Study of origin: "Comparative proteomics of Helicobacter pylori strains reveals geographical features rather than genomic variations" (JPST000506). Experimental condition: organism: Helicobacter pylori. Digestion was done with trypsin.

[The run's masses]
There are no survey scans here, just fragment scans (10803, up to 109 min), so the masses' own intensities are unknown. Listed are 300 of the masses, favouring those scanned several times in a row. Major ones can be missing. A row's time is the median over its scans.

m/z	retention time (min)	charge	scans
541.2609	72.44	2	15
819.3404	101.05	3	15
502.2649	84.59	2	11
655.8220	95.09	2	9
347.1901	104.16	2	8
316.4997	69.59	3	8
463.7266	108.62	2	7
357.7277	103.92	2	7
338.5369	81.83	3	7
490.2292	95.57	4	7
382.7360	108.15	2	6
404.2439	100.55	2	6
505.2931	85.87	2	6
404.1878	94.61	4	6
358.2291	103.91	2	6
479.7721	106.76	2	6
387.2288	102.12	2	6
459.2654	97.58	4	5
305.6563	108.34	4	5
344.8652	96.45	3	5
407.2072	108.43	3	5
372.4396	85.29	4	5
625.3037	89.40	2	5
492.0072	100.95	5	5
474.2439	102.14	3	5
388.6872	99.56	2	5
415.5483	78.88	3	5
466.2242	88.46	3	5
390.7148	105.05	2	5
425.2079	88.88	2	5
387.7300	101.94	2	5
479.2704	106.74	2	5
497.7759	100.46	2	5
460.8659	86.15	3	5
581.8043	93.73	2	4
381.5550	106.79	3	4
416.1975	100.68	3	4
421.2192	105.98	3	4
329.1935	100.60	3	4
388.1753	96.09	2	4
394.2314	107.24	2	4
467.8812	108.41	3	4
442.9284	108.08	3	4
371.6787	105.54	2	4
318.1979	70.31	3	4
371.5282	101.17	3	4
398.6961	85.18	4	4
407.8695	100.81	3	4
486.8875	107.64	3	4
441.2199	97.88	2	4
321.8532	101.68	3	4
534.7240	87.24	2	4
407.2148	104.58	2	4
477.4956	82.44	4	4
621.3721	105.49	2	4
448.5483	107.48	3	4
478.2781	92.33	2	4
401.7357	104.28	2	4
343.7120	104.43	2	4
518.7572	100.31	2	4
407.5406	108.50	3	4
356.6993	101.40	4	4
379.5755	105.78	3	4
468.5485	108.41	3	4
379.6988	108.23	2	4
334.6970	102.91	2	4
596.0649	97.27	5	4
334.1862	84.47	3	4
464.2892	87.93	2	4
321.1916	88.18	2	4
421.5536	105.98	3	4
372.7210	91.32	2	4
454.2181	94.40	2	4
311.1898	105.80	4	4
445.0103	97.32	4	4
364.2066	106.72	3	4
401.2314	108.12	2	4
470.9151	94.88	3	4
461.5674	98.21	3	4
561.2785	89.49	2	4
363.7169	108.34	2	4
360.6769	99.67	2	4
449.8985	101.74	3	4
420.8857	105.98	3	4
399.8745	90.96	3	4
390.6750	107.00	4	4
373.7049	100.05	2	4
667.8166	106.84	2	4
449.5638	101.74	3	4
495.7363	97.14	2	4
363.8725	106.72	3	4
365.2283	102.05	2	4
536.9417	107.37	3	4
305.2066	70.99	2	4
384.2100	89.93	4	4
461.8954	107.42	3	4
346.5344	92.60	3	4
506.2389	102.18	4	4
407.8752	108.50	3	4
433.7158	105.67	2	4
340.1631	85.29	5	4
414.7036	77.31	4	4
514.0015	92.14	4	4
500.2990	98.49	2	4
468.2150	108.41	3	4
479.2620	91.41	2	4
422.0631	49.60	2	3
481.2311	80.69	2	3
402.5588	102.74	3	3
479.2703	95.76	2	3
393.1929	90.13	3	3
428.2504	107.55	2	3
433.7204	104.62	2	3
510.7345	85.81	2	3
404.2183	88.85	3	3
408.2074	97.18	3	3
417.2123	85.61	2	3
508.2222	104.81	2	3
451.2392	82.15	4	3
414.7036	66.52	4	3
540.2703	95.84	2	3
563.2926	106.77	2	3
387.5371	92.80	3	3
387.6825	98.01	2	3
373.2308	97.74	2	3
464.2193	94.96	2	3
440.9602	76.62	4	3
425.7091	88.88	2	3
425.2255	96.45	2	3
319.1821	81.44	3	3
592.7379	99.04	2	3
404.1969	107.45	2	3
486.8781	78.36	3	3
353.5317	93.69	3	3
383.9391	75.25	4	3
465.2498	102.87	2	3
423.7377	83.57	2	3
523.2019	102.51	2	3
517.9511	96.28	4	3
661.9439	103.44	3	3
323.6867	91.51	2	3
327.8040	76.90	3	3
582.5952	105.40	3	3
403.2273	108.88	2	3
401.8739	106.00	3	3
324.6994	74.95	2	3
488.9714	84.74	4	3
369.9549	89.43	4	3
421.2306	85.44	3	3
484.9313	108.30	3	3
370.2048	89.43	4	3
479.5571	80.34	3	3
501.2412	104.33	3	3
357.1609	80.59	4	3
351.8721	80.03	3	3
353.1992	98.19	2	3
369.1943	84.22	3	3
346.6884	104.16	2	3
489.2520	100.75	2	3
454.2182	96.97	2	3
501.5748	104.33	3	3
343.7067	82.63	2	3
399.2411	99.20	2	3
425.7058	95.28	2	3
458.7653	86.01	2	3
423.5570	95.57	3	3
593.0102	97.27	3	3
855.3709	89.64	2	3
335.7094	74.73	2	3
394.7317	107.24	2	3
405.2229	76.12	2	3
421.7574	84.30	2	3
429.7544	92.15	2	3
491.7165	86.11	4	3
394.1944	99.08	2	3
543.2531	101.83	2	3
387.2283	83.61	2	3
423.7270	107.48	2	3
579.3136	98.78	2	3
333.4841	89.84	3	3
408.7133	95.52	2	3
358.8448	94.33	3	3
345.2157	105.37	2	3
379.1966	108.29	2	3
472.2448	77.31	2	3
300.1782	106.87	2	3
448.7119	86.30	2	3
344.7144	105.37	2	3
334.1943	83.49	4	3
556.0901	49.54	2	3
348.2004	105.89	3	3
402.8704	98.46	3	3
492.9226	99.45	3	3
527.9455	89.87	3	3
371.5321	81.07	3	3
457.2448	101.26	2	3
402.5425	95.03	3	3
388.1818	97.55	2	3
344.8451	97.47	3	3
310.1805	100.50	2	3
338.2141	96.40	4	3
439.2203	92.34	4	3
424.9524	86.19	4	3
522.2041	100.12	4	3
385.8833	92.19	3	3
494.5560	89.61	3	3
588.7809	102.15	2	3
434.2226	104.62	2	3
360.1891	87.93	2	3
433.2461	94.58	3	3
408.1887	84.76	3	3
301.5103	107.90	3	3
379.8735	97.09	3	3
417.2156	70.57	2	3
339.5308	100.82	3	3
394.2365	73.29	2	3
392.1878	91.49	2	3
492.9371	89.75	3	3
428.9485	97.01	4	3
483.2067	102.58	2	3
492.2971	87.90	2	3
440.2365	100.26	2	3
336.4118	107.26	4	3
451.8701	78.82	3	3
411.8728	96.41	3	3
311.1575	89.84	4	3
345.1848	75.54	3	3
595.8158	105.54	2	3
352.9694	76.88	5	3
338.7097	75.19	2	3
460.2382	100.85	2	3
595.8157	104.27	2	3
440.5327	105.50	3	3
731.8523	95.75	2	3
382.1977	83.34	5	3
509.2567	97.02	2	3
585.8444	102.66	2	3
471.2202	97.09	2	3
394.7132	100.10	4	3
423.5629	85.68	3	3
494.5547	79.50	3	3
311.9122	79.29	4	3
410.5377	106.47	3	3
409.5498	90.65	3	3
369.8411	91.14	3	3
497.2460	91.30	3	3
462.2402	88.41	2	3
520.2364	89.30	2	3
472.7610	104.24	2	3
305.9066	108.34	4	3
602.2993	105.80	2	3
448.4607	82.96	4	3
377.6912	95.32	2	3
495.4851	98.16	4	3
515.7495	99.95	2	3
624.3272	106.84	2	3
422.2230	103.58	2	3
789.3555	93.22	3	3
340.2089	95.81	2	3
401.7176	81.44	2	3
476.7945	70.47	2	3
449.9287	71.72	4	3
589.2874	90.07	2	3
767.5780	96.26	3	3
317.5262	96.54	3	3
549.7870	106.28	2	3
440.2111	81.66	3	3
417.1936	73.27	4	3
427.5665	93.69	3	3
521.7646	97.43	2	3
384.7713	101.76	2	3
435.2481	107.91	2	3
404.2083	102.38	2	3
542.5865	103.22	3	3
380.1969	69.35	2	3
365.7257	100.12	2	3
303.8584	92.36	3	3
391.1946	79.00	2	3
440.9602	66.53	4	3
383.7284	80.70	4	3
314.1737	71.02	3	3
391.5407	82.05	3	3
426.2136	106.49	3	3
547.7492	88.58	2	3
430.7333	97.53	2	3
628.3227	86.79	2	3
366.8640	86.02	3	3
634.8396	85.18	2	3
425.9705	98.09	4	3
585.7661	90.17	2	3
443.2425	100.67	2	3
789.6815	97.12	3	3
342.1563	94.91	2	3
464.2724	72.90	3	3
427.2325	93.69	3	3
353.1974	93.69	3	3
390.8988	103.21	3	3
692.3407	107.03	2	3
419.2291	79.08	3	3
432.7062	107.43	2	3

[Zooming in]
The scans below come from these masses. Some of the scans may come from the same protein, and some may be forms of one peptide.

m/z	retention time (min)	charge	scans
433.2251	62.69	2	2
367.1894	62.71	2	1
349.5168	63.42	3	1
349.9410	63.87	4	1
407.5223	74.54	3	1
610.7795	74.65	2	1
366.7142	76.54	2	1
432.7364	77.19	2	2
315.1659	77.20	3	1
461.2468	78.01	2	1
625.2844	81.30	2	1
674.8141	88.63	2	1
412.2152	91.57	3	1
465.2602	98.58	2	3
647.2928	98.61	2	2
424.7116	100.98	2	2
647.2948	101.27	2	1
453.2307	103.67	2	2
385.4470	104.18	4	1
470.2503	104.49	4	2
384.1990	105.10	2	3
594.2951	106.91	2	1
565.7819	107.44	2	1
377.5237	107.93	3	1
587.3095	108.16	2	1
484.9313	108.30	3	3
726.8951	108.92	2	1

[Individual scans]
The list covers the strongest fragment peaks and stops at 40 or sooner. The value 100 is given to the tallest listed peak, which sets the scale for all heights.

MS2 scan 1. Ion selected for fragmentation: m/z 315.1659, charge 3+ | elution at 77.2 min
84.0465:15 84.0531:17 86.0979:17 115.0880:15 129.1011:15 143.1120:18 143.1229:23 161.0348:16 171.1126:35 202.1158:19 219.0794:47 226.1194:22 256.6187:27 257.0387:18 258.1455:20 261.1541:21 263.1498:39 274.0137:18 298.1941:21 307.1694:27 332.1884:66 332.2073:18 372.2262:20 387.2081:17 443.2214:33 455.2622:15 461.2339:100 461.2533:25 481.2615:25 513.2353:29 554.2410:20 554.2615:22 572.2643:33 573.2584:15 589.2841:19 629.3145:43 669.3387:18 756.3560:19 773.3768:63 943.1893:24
Peak assignments: {"y2 +NK": 261.1541, "y3 +A": 332.1884, "y4 +E": 461.2339, "y5 +Q": 589.2841, "y7 +SP": 773.3768, "b2 +GL": 171.1126, "b3 +S": 258.1455, "y1-H2O": 129.1011, "y4-H2O": 443.2214, "y5-NH3": 572.2643, "y7-NH3": 756.3560, "imm. L/I": 86.0979}
Best hit: GLSPQEANK
Confidence: 99%
Source protein: Cag pathogenicity island protein (cagA, Q9RF16)

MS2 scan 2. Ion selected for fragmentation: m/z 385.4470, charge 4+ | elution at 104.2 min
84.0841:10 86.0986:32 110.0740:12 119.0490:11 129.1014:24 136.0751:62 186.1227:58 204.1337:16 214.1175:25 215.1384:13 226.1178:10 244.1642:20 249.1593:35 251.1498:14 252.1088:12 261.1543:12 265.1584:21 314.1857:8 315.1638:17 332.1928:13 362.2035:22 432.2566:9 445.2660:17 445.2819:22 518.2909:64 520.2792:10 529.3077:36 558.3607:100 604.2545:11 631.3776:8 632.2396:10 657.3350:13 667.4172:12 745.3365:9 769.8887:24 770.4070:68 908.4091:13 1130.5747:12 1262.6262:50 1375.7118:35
Peak assignments: {"y2 +NK": 261.1543, "y3 +T": 362.2035, "y5 +GV": 518.2909, "y6 +I": 631.3776, "y11": 1262.6262, "y12 +I": 1375.7118, "b7": 908.4091, "y1-H2O": 129.1014, "y10-NH3": 1130.5747, "a2": 249.1593, "prec(2+)": 769.8887, "int VTN": 315.1638, "imm. L/I": 86.0986, "imm. H": 110.0740, "imm. Y": 136.0751}
Best hit: YIDQHNHIGVTNK
Confidence: 99%
Source protein: Nucleotidyl transferase AbiEii/AbiGii toxin family protein (AM496_00170, A0ABD4B7X6)

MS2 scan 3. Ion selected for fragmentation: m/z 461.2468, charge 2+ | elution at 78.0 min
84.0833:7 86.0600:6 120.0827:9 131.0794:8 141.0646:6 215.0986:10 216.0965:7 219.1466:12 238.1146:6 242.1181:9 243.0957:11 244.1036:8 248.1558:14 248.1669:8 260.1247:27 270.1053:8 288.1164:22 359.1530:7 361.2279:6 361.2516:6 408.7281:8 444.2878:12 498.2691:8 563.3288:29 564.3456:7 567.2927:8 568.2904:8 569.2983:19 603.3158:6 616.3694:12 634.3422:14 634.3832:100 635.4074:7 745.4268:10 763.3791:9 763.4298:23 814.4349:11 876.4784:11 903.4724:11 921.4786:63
Peak assignments: {"y2 +TK": 248.1558, "y3 +L": 361.2516, "y5 +TT": 563.3288, "y6 +A": 634.3832, "y7 +E": 763.4298, "b2 +[+57.0215]-TE": 288.1164, "b3 +A": 359.1530, "y4-H2O": 444.2878, "y6-H2O": 616.3694, "b2-H2O": 270.1053, "a1": 131.0794, "a2": 260.1247, "prec": 921.4786}
Best hit: [+57.0215]-TEATTLTK
Confidence: 40%
Close rivals: [+57.0215]-TEATTITK [40%]; TE[+57.0215]ATTLTK [5%]
Source protein: Cag pathogenicity island protein (cagA, Q9RF16)

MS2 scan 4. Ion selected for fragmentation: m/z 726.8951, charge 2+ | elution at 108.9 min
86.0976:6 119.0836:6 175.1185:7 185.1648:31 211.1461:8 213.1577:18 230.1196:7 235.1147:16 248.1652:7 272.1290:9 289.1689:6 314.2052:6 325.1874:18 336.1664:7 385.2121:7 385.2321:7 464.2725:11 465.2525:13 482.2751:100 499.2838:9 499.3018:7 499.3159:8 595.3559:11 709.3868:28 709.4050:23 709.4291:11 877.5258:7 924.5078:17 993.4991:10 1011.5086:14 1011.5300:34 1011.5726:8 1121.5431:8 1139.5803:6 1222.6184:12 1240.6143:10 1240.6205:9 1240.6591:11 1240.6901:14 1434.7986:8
Peak assignments: {"y2 +TK": 248.1652, "y3 +H": 385.2121, "y4 +P": 482.2751, "y5 +L": 595.3559, "y6 +N": 709.4050, "y8 +SQ": 924.5078, "y9 +S": 1011.5300, "y10 +Q": 1139.5803, "y11 +T": 1240.6205, "b2 +VI": 213.1577, "b3 +T": 314.2052, "y4-NH3": 465.2525, "y9-H2O": 993.4991, "y11-H2O": 1222.6184, "a2": 185.1648, "int LP": 211.1461, "int NLP": 325.1874, "int PHT": 336.1664, "imm. L/I": 86.0976}
Best hit: VITQSSQNLPHTK
Confidence: 99%
Source protein: a variant or close relative of Leucine--tRNA ligase (leuS, Q9ZJ63)

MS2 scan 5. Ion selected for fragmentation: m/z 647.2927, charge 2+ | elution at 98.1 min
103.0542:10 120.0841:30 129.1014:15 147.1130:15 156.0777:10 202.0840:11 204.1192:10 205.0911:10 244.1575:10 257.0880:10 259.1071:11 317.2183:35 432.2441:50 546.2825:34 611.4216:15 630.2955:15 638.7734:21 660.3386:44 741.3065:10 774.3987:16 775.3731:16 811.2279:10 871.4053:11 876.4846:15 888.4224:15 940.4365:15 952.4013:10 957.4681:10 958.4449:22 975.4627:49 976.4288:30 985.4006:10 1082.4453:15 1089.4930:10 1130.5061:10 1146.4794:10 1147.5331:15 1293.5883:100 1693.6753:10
Peak assignments: {"y1 +K": 147.1130, "y3 +GL": 317.2183, "y4 +N[+0.9840]": 432.2441, "y5 +N": 546.2825, "y6 +N": 660.3386, "y8 +NN": 888.4224, "y9 +S": 975.4627, "y10 +N": 1089.4930, "y1-H2O": 129.1014, "y8-NH3": 871.4053, "prec-NH3(2+)": 638.7734, "prec": 1293.5883}
Best hit: FGNSNNNNN[+0.9840]GLK
Confidence: 95%
Source protein: Cag pathogenicity island protein (cagA, Q9RF16)

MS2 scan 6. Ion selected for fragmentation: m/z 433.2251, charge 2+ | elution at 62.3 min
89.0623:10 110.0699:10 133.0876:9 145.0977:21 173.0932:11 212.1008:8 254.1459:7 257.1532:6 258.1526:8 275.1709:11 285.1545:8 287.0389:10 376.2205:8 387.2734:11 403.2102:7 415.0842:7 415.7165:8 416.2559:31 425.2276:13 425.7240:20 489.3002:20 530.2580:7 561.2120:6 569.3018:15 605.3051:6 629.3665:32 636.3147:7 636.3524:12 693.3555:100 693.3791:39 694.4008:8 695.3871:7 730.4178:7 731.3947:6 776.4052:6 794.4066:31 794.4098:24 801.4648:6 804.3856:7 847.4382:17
Peak assignments: {"y2 +QK": 275.1709, "y3 +T": 376.2205, "y4 +L": 489.3002, "y6 +GM[+15.9949]": 693.3555, "y7 +T": 794.4066, "b2 +AT": 173.0932, "y7-H2O": 776.4052, "b3-H2O": 212.1008, "a2": 145.0977}
Best hit: ATGM[+15.9949]LTQK
Confidence: 99%
Source protein: Cag pathogenicity island protein (cagA, Q9RF16)

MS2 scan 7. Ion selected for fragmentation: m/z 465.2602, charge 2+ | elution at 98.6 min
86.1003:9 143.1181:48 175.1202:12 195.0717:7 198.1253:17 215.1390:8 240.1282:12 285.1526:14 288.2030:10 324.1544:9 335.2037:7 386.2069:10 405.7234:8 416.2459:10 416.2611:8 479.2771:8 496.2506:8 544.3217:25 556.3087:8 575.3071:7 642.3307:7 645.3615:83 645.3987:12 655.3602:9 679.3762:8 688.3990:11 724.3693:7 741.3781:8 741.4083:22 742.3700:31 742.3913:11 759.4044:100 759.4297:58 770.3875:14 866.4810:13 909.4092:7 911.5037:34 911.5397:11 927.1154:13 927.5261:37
Peak assignments: {"y1 +R": 175.1202, "y2 +I": 288.2030, "y3 +Q": 416.2611, "y4 +Q": 544.3217, "y5 +T": 645.3615, "y6 +N": 759.4044, "b2 +[+57.0215]-IN": 285.1526, "b3 +T": 386.2069, "b5 +QQ": 642.3307, "y6-H2O": 741.4083, "y6-NH3": 742.3913, "b4-H2O": 496.2506, "a1": 143.1181}
Best hit: [+57.0215]-INTQQIR
Confidence: 85%
Source protein: Cag pathogenicity island protein (cagA, Q9RF16)

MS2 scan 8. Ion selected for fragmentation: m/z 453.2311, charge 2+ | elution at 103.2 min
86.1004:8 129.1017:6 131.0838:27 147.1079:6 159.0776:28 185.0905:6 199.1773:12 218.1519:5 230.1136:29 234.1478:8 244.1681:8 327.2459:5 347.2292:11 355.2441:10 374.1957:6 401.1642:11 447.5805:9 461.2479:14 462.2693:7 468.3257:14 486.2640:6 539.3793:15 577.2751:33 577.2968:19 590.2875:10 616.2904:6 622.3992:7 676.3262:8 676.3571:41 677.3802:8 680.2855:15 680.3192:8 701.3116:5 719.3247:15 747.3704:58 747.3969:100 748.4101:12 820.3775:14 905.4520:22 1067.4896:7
Peak assignments: {"y2 +SK": 234.1478, "y3 +L": 347.2292, "y5 +DD": 577.2751, "y6 +V": 676.3571, "y7 +A": 747.3969, "y7(2+)": 374.1957, "b2 +SA": 159.0776, "b3 +A": 230.1136, "y1-H2O": 129.1017, "a2": 131.0838}
Best hit: SAAVDDLSK
Confidence: 98%
Source protein: Cag pathogenicity island protein (cagA, Q9RF16) (or a close relative)

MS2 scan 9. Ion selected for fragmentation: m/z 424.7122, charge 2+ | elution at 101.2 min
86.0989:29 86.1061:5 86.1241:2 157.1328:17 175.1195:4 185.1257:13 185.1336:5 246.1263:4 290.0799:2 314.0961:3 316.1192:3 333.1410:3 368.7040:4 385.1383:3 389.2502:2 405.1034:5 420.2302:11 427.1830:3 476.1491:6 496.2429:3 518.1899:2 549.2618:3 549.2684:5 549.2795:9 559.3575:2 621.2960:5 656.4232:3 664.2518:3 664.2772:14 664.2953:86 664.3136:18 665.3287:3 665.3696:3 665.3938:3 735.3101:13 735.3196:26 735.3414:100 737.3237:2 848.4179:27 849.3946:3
Peak assignments: {"y3 +C[+57.0215]LK": 420.2302, "y4 +E": 549.2684, "y5 +D": 664.2953, "y6 +A": 735.3414, "b2 +IA": 185.1257, "a2": 157.1328, "prec": 848.4179, "int EC[+57.0215]": 290.0799, "int DEC[+57.0215]": 405.1034, "int DEC[+57.0215]L": 518.1899, "imm. L/I": 86.0989}
Best hit: IADEC[+57.0215]LK
Confidence: 90%
Source protein: Leucine--tRNA ligase (leuS, Q9ZJ63)

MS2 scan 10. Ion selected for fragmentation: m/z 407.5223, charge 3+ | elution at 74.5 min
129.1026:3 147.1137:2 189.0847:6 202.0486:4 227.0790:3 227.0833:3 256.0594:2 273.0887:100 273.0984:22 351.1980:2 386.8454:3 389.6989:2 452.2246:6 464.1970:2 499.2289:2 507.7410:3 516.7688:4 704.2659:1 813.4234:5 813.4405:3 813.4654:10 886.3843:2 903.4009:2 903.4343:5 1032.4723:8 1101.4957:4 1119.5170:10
Peak assignments: {"y1 +K": 147.1137, "y3 +GF": 351.1980, "y9": 903.4343, "y9(2+)": 452.2246, "y10 +E": 1032.4723, "y11 +S": 1119.5170, "b2 +TS": 189.0847, "b10(2+)": 464.1970, "y1-H2O": 129.1026, "y10-H2O(2+)": 507.7410, "y11-H2O": 1101.4957}
Best hit: TSEGGTHEAGFK
Confidence: 99%
Source protein: DNA gyrase subunit B (gyrB, P55992)

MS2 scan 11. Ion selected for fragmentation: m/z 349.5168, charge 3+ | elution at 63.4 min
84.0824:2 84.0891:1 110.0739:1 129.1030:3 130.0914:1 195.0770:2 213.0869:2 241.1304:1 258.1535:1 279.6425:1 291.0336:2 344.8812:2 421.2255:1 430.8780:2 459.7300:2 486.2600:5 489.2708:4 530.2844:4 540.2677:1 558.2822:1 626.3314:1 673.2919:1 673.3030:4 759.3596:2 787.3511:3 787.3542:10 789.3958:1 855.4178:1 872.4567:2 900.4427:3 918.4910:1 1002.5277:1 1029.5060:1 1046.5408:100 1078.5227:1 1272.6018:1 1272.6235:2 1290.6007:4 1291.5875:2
Peak assignments: {"y4": 489.2708, "y5 +H": 626.3314, "y6 +Y": 789.3958, "b2 +TR": 258.1535, "b3 +Y": 421.2255, "b4 +H": 558.2822, "b4(2+)": 279.6425, "b5 +D": 673.3030, "b6 +N": 787.3511, "b7 +L": 900.4427, "y1-H2O": 129.1030, "b2-NH3": 241.1304, "b4-H2O": 540.2677, "a4": 530.2844, "a6": 759.3596, "prec": 1046.5408, "imm. K-NH3": 84.0824, "imm. H": 110.0739}
Best hit: TRYHDNLK
Confidence: 90%
Source protein: Uncharacterized protein (DD751_05510, A0A496H341)

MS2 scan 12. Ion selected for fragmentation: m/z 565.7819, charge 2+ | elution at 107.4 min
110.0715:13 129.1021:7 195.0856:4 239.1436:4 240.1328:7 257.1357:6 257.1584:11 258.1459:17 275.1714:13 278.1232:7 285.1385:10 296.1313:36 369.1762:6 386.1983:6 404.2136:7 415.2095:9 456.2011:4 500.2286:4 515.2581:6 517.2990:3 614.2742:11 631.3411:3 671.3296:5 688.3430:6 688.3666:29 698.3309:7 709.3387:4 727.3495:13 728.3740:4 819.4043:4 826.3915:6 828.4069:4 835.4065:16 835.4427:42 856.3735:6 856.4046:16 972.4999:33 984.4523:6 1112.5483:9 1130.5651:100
Peak assignments: {"y2 +QK": 275.1714, "y3 +E": 404.2136, "y4 +L": 517.2990, "y5 +N": 631.3411, "y6 +G": 688.3666, "y7 +F": 835.4427, "y8 +H": 972.4999, "y9(2+) +G": 515.2581, "b3 +TGH": 296.1313, "b5 +FG": 500.2286, "b6 +N": 614.2742, "b7 +L": 727.3495, "b8 +E": 856.4046, "b9 +Q": 984.4523, "y1-H2O": 129.1021, "y2-NH3": 258.1459, "y3-H2O": 386.1983, "y6-NH3": 671.3296, "b3-H2O": 278.1232, "b7-H2O": 709.3387, "prec": 1130.5651, "int HFGN": 456.2011, "imm. H": 110.0715}
Best hit: TGHFGNLEQK
Confidence: 99%
Source protein: Cag pathogenicity island protein (cagA, Q9RF16)

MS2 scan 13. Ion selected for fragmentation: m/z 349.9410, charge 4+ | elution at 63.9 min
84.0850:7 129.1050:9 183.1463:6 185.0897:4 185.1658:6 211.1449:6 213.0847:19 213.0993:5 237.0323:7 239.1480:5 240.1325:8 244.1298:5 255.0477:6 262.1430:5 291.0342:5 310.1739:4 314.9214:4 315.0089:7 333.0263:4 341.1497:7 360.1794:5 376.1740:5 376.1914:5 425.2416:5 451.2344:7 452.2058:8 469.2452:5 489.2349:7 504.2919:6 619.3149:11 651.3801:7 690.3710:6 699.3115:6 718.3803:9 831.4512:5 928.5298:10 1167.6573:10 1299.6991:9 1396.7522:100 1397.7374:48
Peak assignments: {"y2 +DK": 262.1430, "y3 +N": 376.1914, "y4 +K": 504.2919, "y5 +D": 619.3149, "y6 +V": 718.3803, "y6(3+)": 240.1325, "y7 +I": 831.4512, "y8 +P": 928.5298, "y8(3+)": 310.1739, "y11 +DQK": 1299.6991, "b2 +PD": 213.0847, "b3 +Q": 341.1497, "b4 +K": 469.2452, "y1-H2O": 129.1050, "y2-H2O": 244.1298, "y10-NH3": 1167.6573, "b4-H2O": 451.2344, "a2": 185.0897, "prec": 1396.7522, "int PIVD": 425.2416}
Best hit: PDQKPIVDKNDK
Confidence: 99%
Source protein: Cag pathogenicity island protein (cagA, Q9RF16)

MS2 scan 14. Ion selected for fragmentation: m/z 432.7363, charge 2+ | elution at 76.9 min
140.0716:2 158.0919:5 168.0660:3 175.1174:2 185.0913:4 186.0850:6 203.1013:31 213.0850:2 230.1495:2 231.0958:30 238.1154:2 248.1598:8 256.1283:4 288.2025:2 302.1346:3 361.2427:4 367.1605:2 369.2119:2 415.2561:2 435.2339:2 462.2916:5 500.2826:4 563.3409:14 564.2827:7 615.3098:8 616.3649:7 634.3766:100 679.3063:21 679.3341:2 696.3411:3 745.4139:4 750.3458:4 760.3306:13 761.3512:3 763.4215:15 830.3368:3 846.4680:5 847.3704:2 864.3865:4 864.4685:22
Peak assignments: {"y2 +TK": 248.1598, "y3 +L": 361.2427, "y4 +T": 462.2916, "y5 +T": 563.3409, "y6 +A": 634.3766, "y7 +E": 763.4215, "b2 +TE": 231.0958, "b3 +A": 302.1346, "y2-H2O": 230.1495, "y6-H2O": 616.3649, "y7-H2O": 745.4139, "b2-H2O": 213.0850, "a2": 203.1013, "prec": 864.4685}
Best hit: TEATTLTK
Confidence: 50%
Close rivals: TEATTITK [50%]
Mass alone cannot separate the I and L versions.
Source protein: Cag pathogenicity island protein (cagA, Q9RF16)

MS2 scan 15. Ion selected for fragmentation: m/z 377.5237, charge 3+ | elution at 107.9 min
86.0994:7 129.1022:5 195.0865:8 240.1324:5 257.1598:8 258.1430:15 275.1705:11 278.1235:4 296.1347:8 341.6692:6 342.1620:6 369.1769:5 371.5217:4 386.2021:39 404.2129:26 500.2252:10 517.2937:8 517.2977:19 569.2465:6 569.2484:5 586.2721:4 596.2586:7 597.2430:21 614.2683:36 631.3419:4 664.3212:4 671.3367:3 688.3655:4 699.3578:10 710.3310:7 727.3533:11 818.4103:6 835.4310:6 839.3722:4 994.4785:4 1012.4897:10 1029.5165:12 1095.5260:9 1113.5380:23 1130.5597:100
Same neutral mass as scan 12, at another charge and at about the same time. Shared peaks include that scan's b6, b7, y2, y3, y4, y5, y6 and y7.
Peak assignments: {"y2 +QK": 275.1705, "y3 +E": 404.2129, "y4 +L": 517.2977, "y5 +N": 631.3419, "y6 +G": 688.3655, "y7 +F": 835.4310, "y9 +GH": 1029.5165, "b3 +TGH": 296.1347, "b5 +FG": 500.2252, "b6 +N": 614.2683, "b7 +L": 727.3533, "y1-H2O": 129.1022, "y2-H2O": 257.1598, "y2-NH3": 258.1430, "y3-H2O": 386.2021, "y6-NH3": 671.3367, "y7-NH3": 818.4103, "y9-NH3": 1012.4897, "b3-H2O": 278.1235, "b6-H2O": 596.2586, "b6-NH3": 597.2430, "b7-NH3": 710.3310, "b8-NH3": 839.3722, "a6": 586.2721, "a7": 699.3578, "prec-H2O(3+)": 371.5217, "prec": 1130.5597, "int GH": 195.0865}
Best hit: TGHFGNLEQK
Confidence: 99%
Source protein: Cag pathogenicity island protein (cagA, Q9RF16)

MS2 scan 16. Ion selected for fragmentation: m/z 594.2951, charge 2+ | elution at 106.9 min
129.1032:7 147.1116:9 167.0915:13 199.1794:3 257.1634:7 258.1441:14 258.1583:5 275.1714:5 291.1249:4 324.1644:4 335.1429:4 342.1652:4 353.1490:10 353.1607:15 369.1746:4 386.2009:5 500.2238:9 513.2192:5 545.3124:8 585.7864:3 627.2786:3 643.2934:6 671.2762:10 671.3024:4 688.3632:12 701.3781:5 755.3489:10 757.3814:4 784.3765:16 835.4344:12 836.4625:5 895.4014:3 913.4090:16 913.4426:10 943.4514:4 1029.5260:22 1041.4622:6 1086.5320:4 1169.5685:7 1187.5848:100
Relative to scan 15, this peptide measures about 57.03 Da heavier. The peaks in common include scan 15's y2, y6 and y7. Moved by the same mass: that scan's b3 to 353.1607, b6 to 671.3024, b7 to 784.3765, y9 to 1086.5320.
Peak assignments: {"y1 +K": 147.1116, "y2 +Q": 275.1714, "y6": 688.3632, "y7 +F": 835.4344, "y8 +H[+57.0215]": 1029.5260, "y9 +G": 1086.5320, "b3 +TGH[+57.0215]": 353.1607, "b4 +F": 500.2238, "b6 +GN": 671.3024, "b7 +L": 784.3765, "b8 +E": 913.4090, "b9 +Q": 1041.4622, "y1-H2O": 129.1032, "y2-H2O": 257.1634, "y2-NH3": 258.1441, "y3-H2O": 386.2009, "b3-H2O": 335.1429, "b8-H2O": 895.4014, "a6": 643.2934, "prec-NH3(2+)": 585.7864, "prec": 1187.5848, "int H[+57.0215]FGN": 513.2192}
Best hit: TGH[+57.0215]FGNLEQK
Confidence: 70%
Close rivals: [+57.0215]-TGHFGNLEQK [20%]
The doubt is over which residue is modified.
Source protein: Cag pathogenicity island protein (cagA, Q9RF16)

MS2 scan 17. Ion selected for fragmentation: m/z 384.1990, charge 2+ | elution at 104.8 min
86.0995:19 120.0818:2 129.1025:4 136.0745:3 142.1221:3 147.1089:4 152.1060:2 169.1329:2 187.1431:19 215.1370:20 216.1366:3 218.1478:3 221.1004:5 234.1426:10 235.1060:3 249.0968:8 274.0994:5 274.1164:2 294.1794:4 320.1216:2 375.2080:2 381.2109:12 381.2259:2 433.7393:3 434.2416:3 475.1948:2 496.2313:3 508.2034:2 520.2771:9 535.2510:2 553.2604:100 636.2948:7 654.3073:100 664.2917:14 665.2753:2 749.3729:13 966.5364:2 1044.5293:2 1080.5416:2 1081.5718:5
Peak assignments: {"y1 +K": 147.1089, "y2 +S": 234.1426, "y3 +F": 381.2109, "y4 +D": 496.2313, "y5 +G": 553.2604, "y6 +T": 654.3073, "b2 +LT": 215.1370, "y1-H2O": 129.1025, "y2-H2O": 216.1366, "y5-H2O": 535.2510, "y6-H2O": 636.2948, "a2": 187.1431, "int FS": 235.1060, "int TGD": 274.0994, "int GDF": 320.1216, "imm. F": 120.0818}
Best hit: LTGDFSK
Confidence: 90%
Close rivals: ITGDFSK [5%]
Mass alone cannot separate the I and L versions.
Source protein: Cag pathogenicity island protein (cagA, Q9RF16)

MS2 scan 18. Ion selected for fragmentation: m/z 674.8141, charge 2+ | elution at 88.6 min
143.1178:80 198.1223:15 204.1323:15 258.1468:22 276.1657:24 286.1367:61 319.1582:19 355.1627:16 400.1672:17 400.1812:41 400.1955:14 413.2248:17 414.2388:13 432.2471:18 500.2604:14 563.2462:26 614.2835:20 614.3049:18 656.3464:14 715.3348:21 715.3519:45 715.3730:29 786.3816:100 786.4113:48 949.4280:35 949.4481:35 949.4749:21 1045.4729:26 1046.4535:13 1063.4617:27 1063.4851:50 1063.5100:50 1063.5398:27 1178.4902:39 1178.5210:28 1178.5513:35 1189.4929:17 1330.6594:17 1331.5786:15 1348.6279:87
Peak assignments: {"y2 +TR": 276.1657, "y3 +H": 413.2248, "y4 +S": 500.2604, "y5 +N": 614.3049, "y6 +T": 715.3519, "y7 +A": 786.3816, "y8 +Y": 949.4481, "y9 +N": 1063.4851, "y10 +D": 1178.5210, "b2 +[+57.0215]-LD": 286.1367, "b3 +N": 400.1812, "b4 +Y": 563.2462, "y9-H2O": 1045.4729, "y9-NH3": 1046.4535, "a1": 143.1178, "a2": 258.1468, "prec": 1348.6279}
Best hit: [+57.0215]-LDNYATNSHTR
Confidence: 85%
Source protein: Cag pathogenicity island protein (cagA, Q9RF16)

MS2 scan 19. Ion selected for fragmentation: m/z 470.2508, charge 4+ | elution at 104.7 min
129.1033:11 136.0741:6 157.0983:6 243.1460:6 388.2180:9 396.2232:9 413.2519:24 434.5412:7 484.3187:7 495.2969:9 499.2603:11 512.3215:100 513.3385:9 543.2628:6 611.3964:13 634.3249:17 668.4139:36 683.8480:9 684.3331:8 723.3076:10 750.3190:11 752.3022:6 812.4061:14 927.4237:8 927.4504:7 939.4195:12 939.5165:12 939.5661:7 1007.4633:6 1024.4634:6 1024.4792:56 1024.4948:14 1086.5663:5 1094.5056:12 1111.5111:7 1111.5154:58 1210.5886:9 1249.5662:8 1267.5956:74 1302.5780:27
Peak assignments: {"y4": 499.2603, "y7 +NAQ": 812.4061, "y8 +D": 927.4237, "y9 +P": 1024.4792, "y10 +S": 1111.5111, "y11 +V": 1210.5886, "y12 +G": 1267.5956, "y13(2+) +V": 683.8480, "b2 +KN": 243.1460, "b4 +AV": 413.2519, "b5 +V": 512.3215, "b6 +V": 611.3964, "b7 +G": 668.4139, "y1-H2O": 129.1033, "y9-NH3": 1007.4633, "y10-NH3": 1094.5056, "b4-NH3": 396.2232, "b5-NH3": 495.2969, "int VG": 157.0983}
Best hit: KNAVVVGVSPDNAQSHQK
Confidence: 99%
Source protein: Putative peroxiredoxin bcp (bcp, A0ABD7CAH1)

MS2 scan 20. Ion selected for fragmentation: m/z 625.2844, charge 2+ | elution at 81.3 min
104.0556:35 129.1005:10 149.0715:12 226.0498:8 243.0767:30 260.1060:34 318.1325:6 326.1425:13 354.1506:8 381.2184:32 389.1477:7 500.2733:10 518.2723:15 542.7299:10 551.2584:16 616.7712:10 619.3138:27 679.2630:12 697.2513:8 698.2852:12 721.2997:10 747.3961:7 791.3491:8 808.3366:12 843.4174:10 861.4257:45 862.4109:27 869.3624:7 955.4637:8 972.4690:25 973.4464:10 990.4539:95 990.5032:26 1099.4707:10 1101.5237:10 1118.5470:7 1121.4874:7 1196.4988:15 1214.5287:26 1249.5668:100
Peak assignments: {"y3 +SFK": 381.2184, "y4 +H": 518.2723, "y5 +T": 619.3138, "y7 +NQ": 861.4257, "y8 +E": 990.4539, "b2 +MQ": 260.1060, "b3 +E": 389.1477, "b7": 869.3624, "y1-H2O": 129.1005, "y7-H2O": 843.4174, "y8-H2O": 972.4690, "y8-NH3": 973.4464, "y9-NH3(2+)": 551.2584, "b2-NH3": 243.0767, "prec-NH3(2+)": 616.7712, "prec": 1249.5668, "imm. M": 104.0556}
Best hit: MQENQTHSFK
Confidence: 99%
Source protein: DUF2130 domain-containing protein (F7218_06250, A0A7K1P1I7)

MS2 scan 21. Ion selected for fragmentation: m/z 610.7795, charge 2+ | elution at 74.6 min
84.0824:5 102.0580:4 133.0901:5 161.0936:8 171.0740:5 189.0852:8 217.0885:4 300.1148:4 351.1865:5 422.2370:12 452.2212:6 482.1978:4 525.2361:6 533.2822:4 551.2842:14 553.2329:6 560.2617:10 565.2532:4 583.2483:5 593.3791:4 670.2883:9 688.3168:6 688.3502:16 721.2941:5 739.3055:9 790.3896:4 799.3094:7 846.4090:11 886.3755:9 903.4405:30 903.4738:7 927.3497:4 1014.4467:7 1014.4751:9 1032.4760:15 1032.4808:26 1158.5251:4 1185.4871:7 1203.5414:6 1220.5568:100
The same neutral mass as scan 10, in a different charge state and at about the same time. The peaks in common include scan 10's b2, y9, y9(2+) and y10.
Peak assignments: {"y4": 422.2370, "y5 +E": 551.2842, "y6 +H": 688.3502, "y8 +GT": 846.4090, "y9 +G": 903.4405, "y9(2+)": 452.2212, "y10 +E": 1032.4760, "y11(2+) +S": 560.2617, "b2 +TS": 189.0852, "b7": 670.2883, "b8 +E": 799.3094, "y5-H2O": 533.2822, "y10-H2O": 1014.4751, "b2-H2O": 171.0740, "b3-H2O": 300.1148, "a2": 161.0936, "prec": 1220.5568, "imm. K-NH3": 84.0824}
Best hit: TSEGGTHEAGFK
Confidence: 99%
Source protein: DNA gyrase subunit B (gyrB, P55992)

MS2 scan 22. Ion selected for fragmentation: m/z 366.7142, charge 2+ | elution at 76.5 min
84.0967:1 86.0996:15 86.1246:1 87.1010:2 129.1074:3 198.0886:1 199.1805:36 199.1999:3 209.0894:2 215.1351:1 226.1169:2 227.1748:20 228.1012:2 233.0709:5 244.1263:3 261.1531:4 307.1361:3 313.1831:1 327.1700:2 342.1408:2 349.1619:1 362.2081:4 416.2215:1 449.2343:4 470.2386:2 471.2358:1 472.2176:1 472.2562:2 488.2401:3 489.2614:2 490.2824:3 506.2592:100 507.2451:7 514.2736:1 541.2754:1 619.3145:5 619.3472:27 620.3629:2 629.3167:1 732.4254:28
Peak assignments: {"y2 +NK": 261.1531, "y3 +T": 362.2081, "y4 +S": 449.2343, "y5 +G": 506.2592, "y6 +L": 619.3472, "b2 +LL": 227.1748, "y2-NH3": 244.1263, "y5-H2O": 488.2401, "a2": 199.1805, "prec": 732.4254}
Best hit: LLGSTNK
Confidence: 98%
Source protein: a variant or close relative of Fructose-bisphosphate aldolase (fba, P56109)

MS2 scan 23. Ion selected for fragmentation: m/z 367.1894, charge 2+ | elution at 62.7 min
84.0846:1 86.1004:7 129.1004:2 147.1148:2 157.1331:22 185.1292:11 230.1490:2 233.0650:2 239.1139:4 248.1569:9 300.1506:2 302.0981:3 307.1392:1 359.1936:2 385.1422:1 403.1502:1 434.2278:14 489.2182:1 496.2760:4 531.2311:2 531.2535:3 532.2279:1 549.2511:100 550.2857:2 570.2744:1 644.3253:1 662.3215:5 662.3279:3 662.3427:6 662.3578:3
Peak assignments: {"y1 +K": 147.1148, "y2 +T": 248.1569, "y4 +GE": 434.2278, "y5 +D": 549.2511, "y6 +L": 662.3427, "b2 +AL": 185.1292, "b3 +D": 300.1506, "y2-H2O": 230.1490, "y3-H2O": 359.1936, "y5-H2O": 531.2311, "y5-NH3": 532.2279, "y6-H2O": 644.3253, "a2": 157.1331, "int DGE": 302.0981, "int DGET": 403.1502}
Best hit: ALDGETK
Confidence: 99%
Source protein: Cag pathogenicity island protein (cagA, Q9RF16)

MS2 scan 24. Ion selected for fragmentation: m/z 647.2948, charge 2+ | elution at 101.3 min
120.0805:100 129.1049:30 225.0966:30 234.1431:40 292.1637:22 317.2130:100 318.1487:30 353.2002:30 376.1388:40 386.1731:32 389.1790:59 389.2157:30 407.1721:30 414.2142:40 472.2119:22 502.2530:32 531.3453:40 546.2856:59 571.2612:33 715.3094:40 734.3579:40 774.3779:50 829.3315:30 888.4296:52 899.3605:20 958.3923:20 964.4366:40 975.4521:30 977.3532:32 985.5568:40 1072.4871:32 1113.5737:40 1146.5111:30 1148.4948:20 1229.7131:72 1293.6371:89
The same precursor as scan 5, but 3 min later. Recurring here: scan 5's y3, y5, y8 and y9.
Peak assignments: {"y3 +GLK": 317.2130, "y5 +NN[+0.9840]": 546.2856, "y7 +NN": 774.3779, "y8 +N": 888.4296, "y9 +S": 975.4521, "y11 +GN": 1146.5111, "b9": 977.3532, "imm. F": 120.0805}
Best hit: FGNSNNNNN[+0.9840]GLK
Confidence: 95%
Source protein: Cag pathogenicity island protein (cagA, Q9RF16)

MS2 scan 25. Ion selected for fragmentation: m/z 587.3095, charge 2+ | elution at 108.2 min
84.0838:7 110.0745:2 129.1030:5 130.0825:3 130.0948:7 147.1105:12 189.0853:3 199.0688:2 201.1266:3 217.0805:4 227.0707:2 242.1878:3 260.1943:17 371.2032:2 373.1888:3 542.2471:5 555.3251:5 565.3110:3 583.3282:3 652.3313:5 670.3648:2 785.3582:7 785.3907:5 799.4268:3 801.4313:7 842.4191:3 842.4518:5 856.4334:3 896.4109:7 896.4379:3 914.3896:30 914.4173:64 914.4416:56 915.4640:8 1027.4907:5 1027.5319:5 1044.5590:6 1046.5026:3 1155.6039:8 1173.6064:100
Peak assignments: {"y1 +K": 147.1105, "y2 +I": 260.1943, "y7": 801.4313, "y9 +SR": 1044.5590, "b2 +ES": 217.0805, "b3 +R": 373.1888, "b5 +PI": 583.3282, "b6 +S": 670.3648, "b8 +ED": 914.4173, "b9 +I": 1027.4907, "y1-H2O": 129.1030, "y9-NH3": 1027.5319, "b2-H2O": 199.0688, "b5-H2O": 565.3110, "b6-H2O": 652.3313, "b8-H2O": 896.4109, "a2": 189.0853, "a5": 555.3251, "prec": 1173.6064}
Best hit: ESRPISEDIK
Confidence: 99%
Source protein: DNA gyrase subunit B (gyrB, P55992)

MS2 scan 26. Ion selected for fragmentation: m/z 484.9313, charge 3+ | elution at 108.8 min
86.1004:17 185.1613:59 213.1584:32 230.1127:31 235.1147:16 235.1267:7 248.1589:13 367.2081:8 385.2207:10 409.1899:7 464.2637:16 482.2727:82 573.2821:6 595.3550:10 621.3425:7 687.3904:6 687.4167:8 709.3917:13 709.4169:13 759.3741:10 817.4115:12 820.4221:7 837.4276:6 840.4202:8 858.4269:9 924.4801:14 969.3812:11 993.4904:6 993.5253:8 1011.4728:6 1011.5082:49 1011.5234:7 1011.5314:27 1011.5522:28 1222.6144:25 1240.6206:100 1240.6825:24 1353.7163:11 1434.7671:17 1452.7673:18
The same neutral mass as scan 4, at another charge and at about the same time. Recurring here: that scan's b2, y2, y3, y4, y5, y6, y9 and y11.
Peak assignments: {"y2 +TK": 248.1589, "y3 +H": 385.2207, "y4 +P": 482.2727, "y5 +L": 595.3550, "y6 +N": 709.3917, "y8 +SQ": 924.4801, "y9 +S": 1011.5234, "y11 +TQ": 1240.6206, "y12 +I": 1353.7163, "b2 +VI": 213.1584, "b8": 858.4269, "y3-H2O": 367.2081, "y4-H2O": 464.2637, "y7-NH3": 820.4221, "y9-H2O": 993.5253, "y11-H2O": 1222.6144, "b8-H2O": 840.4202, "a2": 185.1613, "prec": 1452.7673, "int TQ": 230.1127}
Best hit: VITQSSQNLPHTK
Confidence: 99%
Source protein: a variant or close relative of Leucine--tRNA ligase (leuS, Q9ZJ63)

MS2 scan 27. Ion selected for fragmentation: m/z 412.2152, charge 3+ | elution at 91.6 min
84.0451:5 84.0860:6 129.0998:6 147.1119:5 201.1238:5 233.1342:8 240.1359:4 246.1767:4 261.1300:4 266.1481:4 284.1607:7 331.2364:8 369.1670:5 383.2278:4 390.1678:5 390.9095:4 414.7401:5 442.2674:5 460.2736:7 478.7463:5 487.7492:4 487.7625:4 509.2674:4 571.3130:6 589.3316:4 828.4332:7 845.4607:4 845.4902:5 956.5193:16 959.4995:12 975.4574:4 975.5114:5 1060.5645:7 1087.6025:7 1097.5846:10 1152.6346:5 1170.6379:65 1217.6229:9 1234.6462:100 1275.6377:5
Peak assignments: {"y1 +K": 147.1119, "y3 +AL": 331.2364, "y4 +E": 460.2736, "y7 +QKE": 845.4607, "y8(2+) +E": 487.7625, "y9 +L": 1087.6025, "b2 +M[+15.9949]L": 261.1300, "b3 +E": 390.1678, "b8": 975.4574, "y4-H2O": 442.2674, "y5-H2O": 571.3130, "y7-NH3": 828.4332, "y8-H2O": 956.5193, "a2": 233.1342, "prec": 1234.6462, "imm. E-H2O": 84.0451}
Best hit: M[+15.9949]LEQKEEALK
Confidence: 99%
Source protein: DUF2130 domain-containing protein (F7218_06250, A0A7K1P1I7)

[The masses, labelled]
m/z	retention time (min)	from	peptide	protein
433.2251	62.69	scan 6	ATGM[+15.9949]LTQK	cagA
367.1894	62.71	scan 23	ALDGETK	cagA
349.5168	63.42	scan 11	TRYHDNLK	Uncharacterized protein (A0A496H341)
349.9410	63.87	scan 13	PDQKPIVDKNDK	cagA
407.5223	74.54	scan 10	TSEGGTHEAGFK	gyrB
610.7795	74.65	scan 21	TSEGGTHEAGFK	gyrB
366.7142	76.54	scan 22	LLGSTNK	a variant or close relative of fba
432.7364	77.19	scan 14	TEATTLTK (I or L uncertain)	cagA
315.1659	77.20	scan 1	GLSPQEANK	cagA
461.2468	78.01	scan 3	[+57.0215]-TEATTLTK (site uncertain)	cagA
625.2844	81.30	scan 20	MQENQTHSFK	DUF2130 domain-containing protein (A0A7K1P1I7)
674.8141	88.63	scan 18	[+57.0215]-LDNYATNSHTR	cagA
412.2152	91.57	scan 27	M[+15.9949]LEQKEEALK	DUF2130 domain-containing protein (A0A7K1P1I7)
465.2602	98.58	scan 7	[+57.0215]-INTQQIR	cagA
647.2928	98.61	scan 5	FGNSNNNNN[+0.9840]GLK	cagA
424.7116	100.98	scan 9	IADEC[+57.0215]LK	leuS
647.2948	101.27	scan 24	FGNSNNNNN[+0.9840]GLK	cagA
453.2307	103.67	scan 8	SAAVDDLSK	cagA (or a close relative)
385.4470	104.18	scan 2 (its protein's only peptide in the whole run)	YIDQHNHIGVTNK	Nucleotidyl transferase AbiEii/AbiGii toxin family protein (A0ABD4B7X6) (rests on one peptide)
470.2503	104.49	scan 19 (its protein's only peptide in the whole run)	KNAVVVGVSPDNAQSHQK	bcp (rests on one peptide)
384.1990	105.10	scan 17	LTGDFSK	cagA
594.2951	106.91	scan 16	TGH[+57.0215]FGNLEQK (site uncertain)	cagA
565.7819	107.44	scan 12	TGHFGNLEQK	cagA
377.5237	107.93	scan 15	TGHFGNLEQK	cagA
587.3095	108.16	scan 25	ESRPISEDIK	gyrB
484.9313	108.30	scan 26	VITQSSQNLPHTK	a variant or close relative of leuS
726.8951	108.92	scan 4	VITQSSQNLPHTK	a variant or close relative of leuS

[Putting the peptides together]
- Scans 1, 3, 5, 6, 7, 8, 12, 13, 14, 15, 16, 17, 18, 23 and 24: 11 peptides of Cag pathogenicity island protein (cagA, Q9RF16). These scans cover residues 42-53, 134-140, 481-487, 565-573, 797-803, 844-851, 865-876, 974-982, 1007-1016, 1047-1057 and 1071-1078 of its 1173 residues. 1 of the peptides could also come from a close relative.
- Scans 4, 9 and 26: 2 peptides of Leucine--tRNA ligase (leuS, Q9ZJ63) or of its close relatives.
- Scans 10, 21 and 25: 2 peptides of DNA gyrase subunit B (gyrB, P55992). These scans cover residues 275-286 and 305-314 of its 773 residues.
- Scans 20 and 27: 2 peptides of DUF2130 domain-containing protein (F7218_06250, A0A7K1P1I7). These scans cover residues 1-10 and 60-69 of its 433 residues.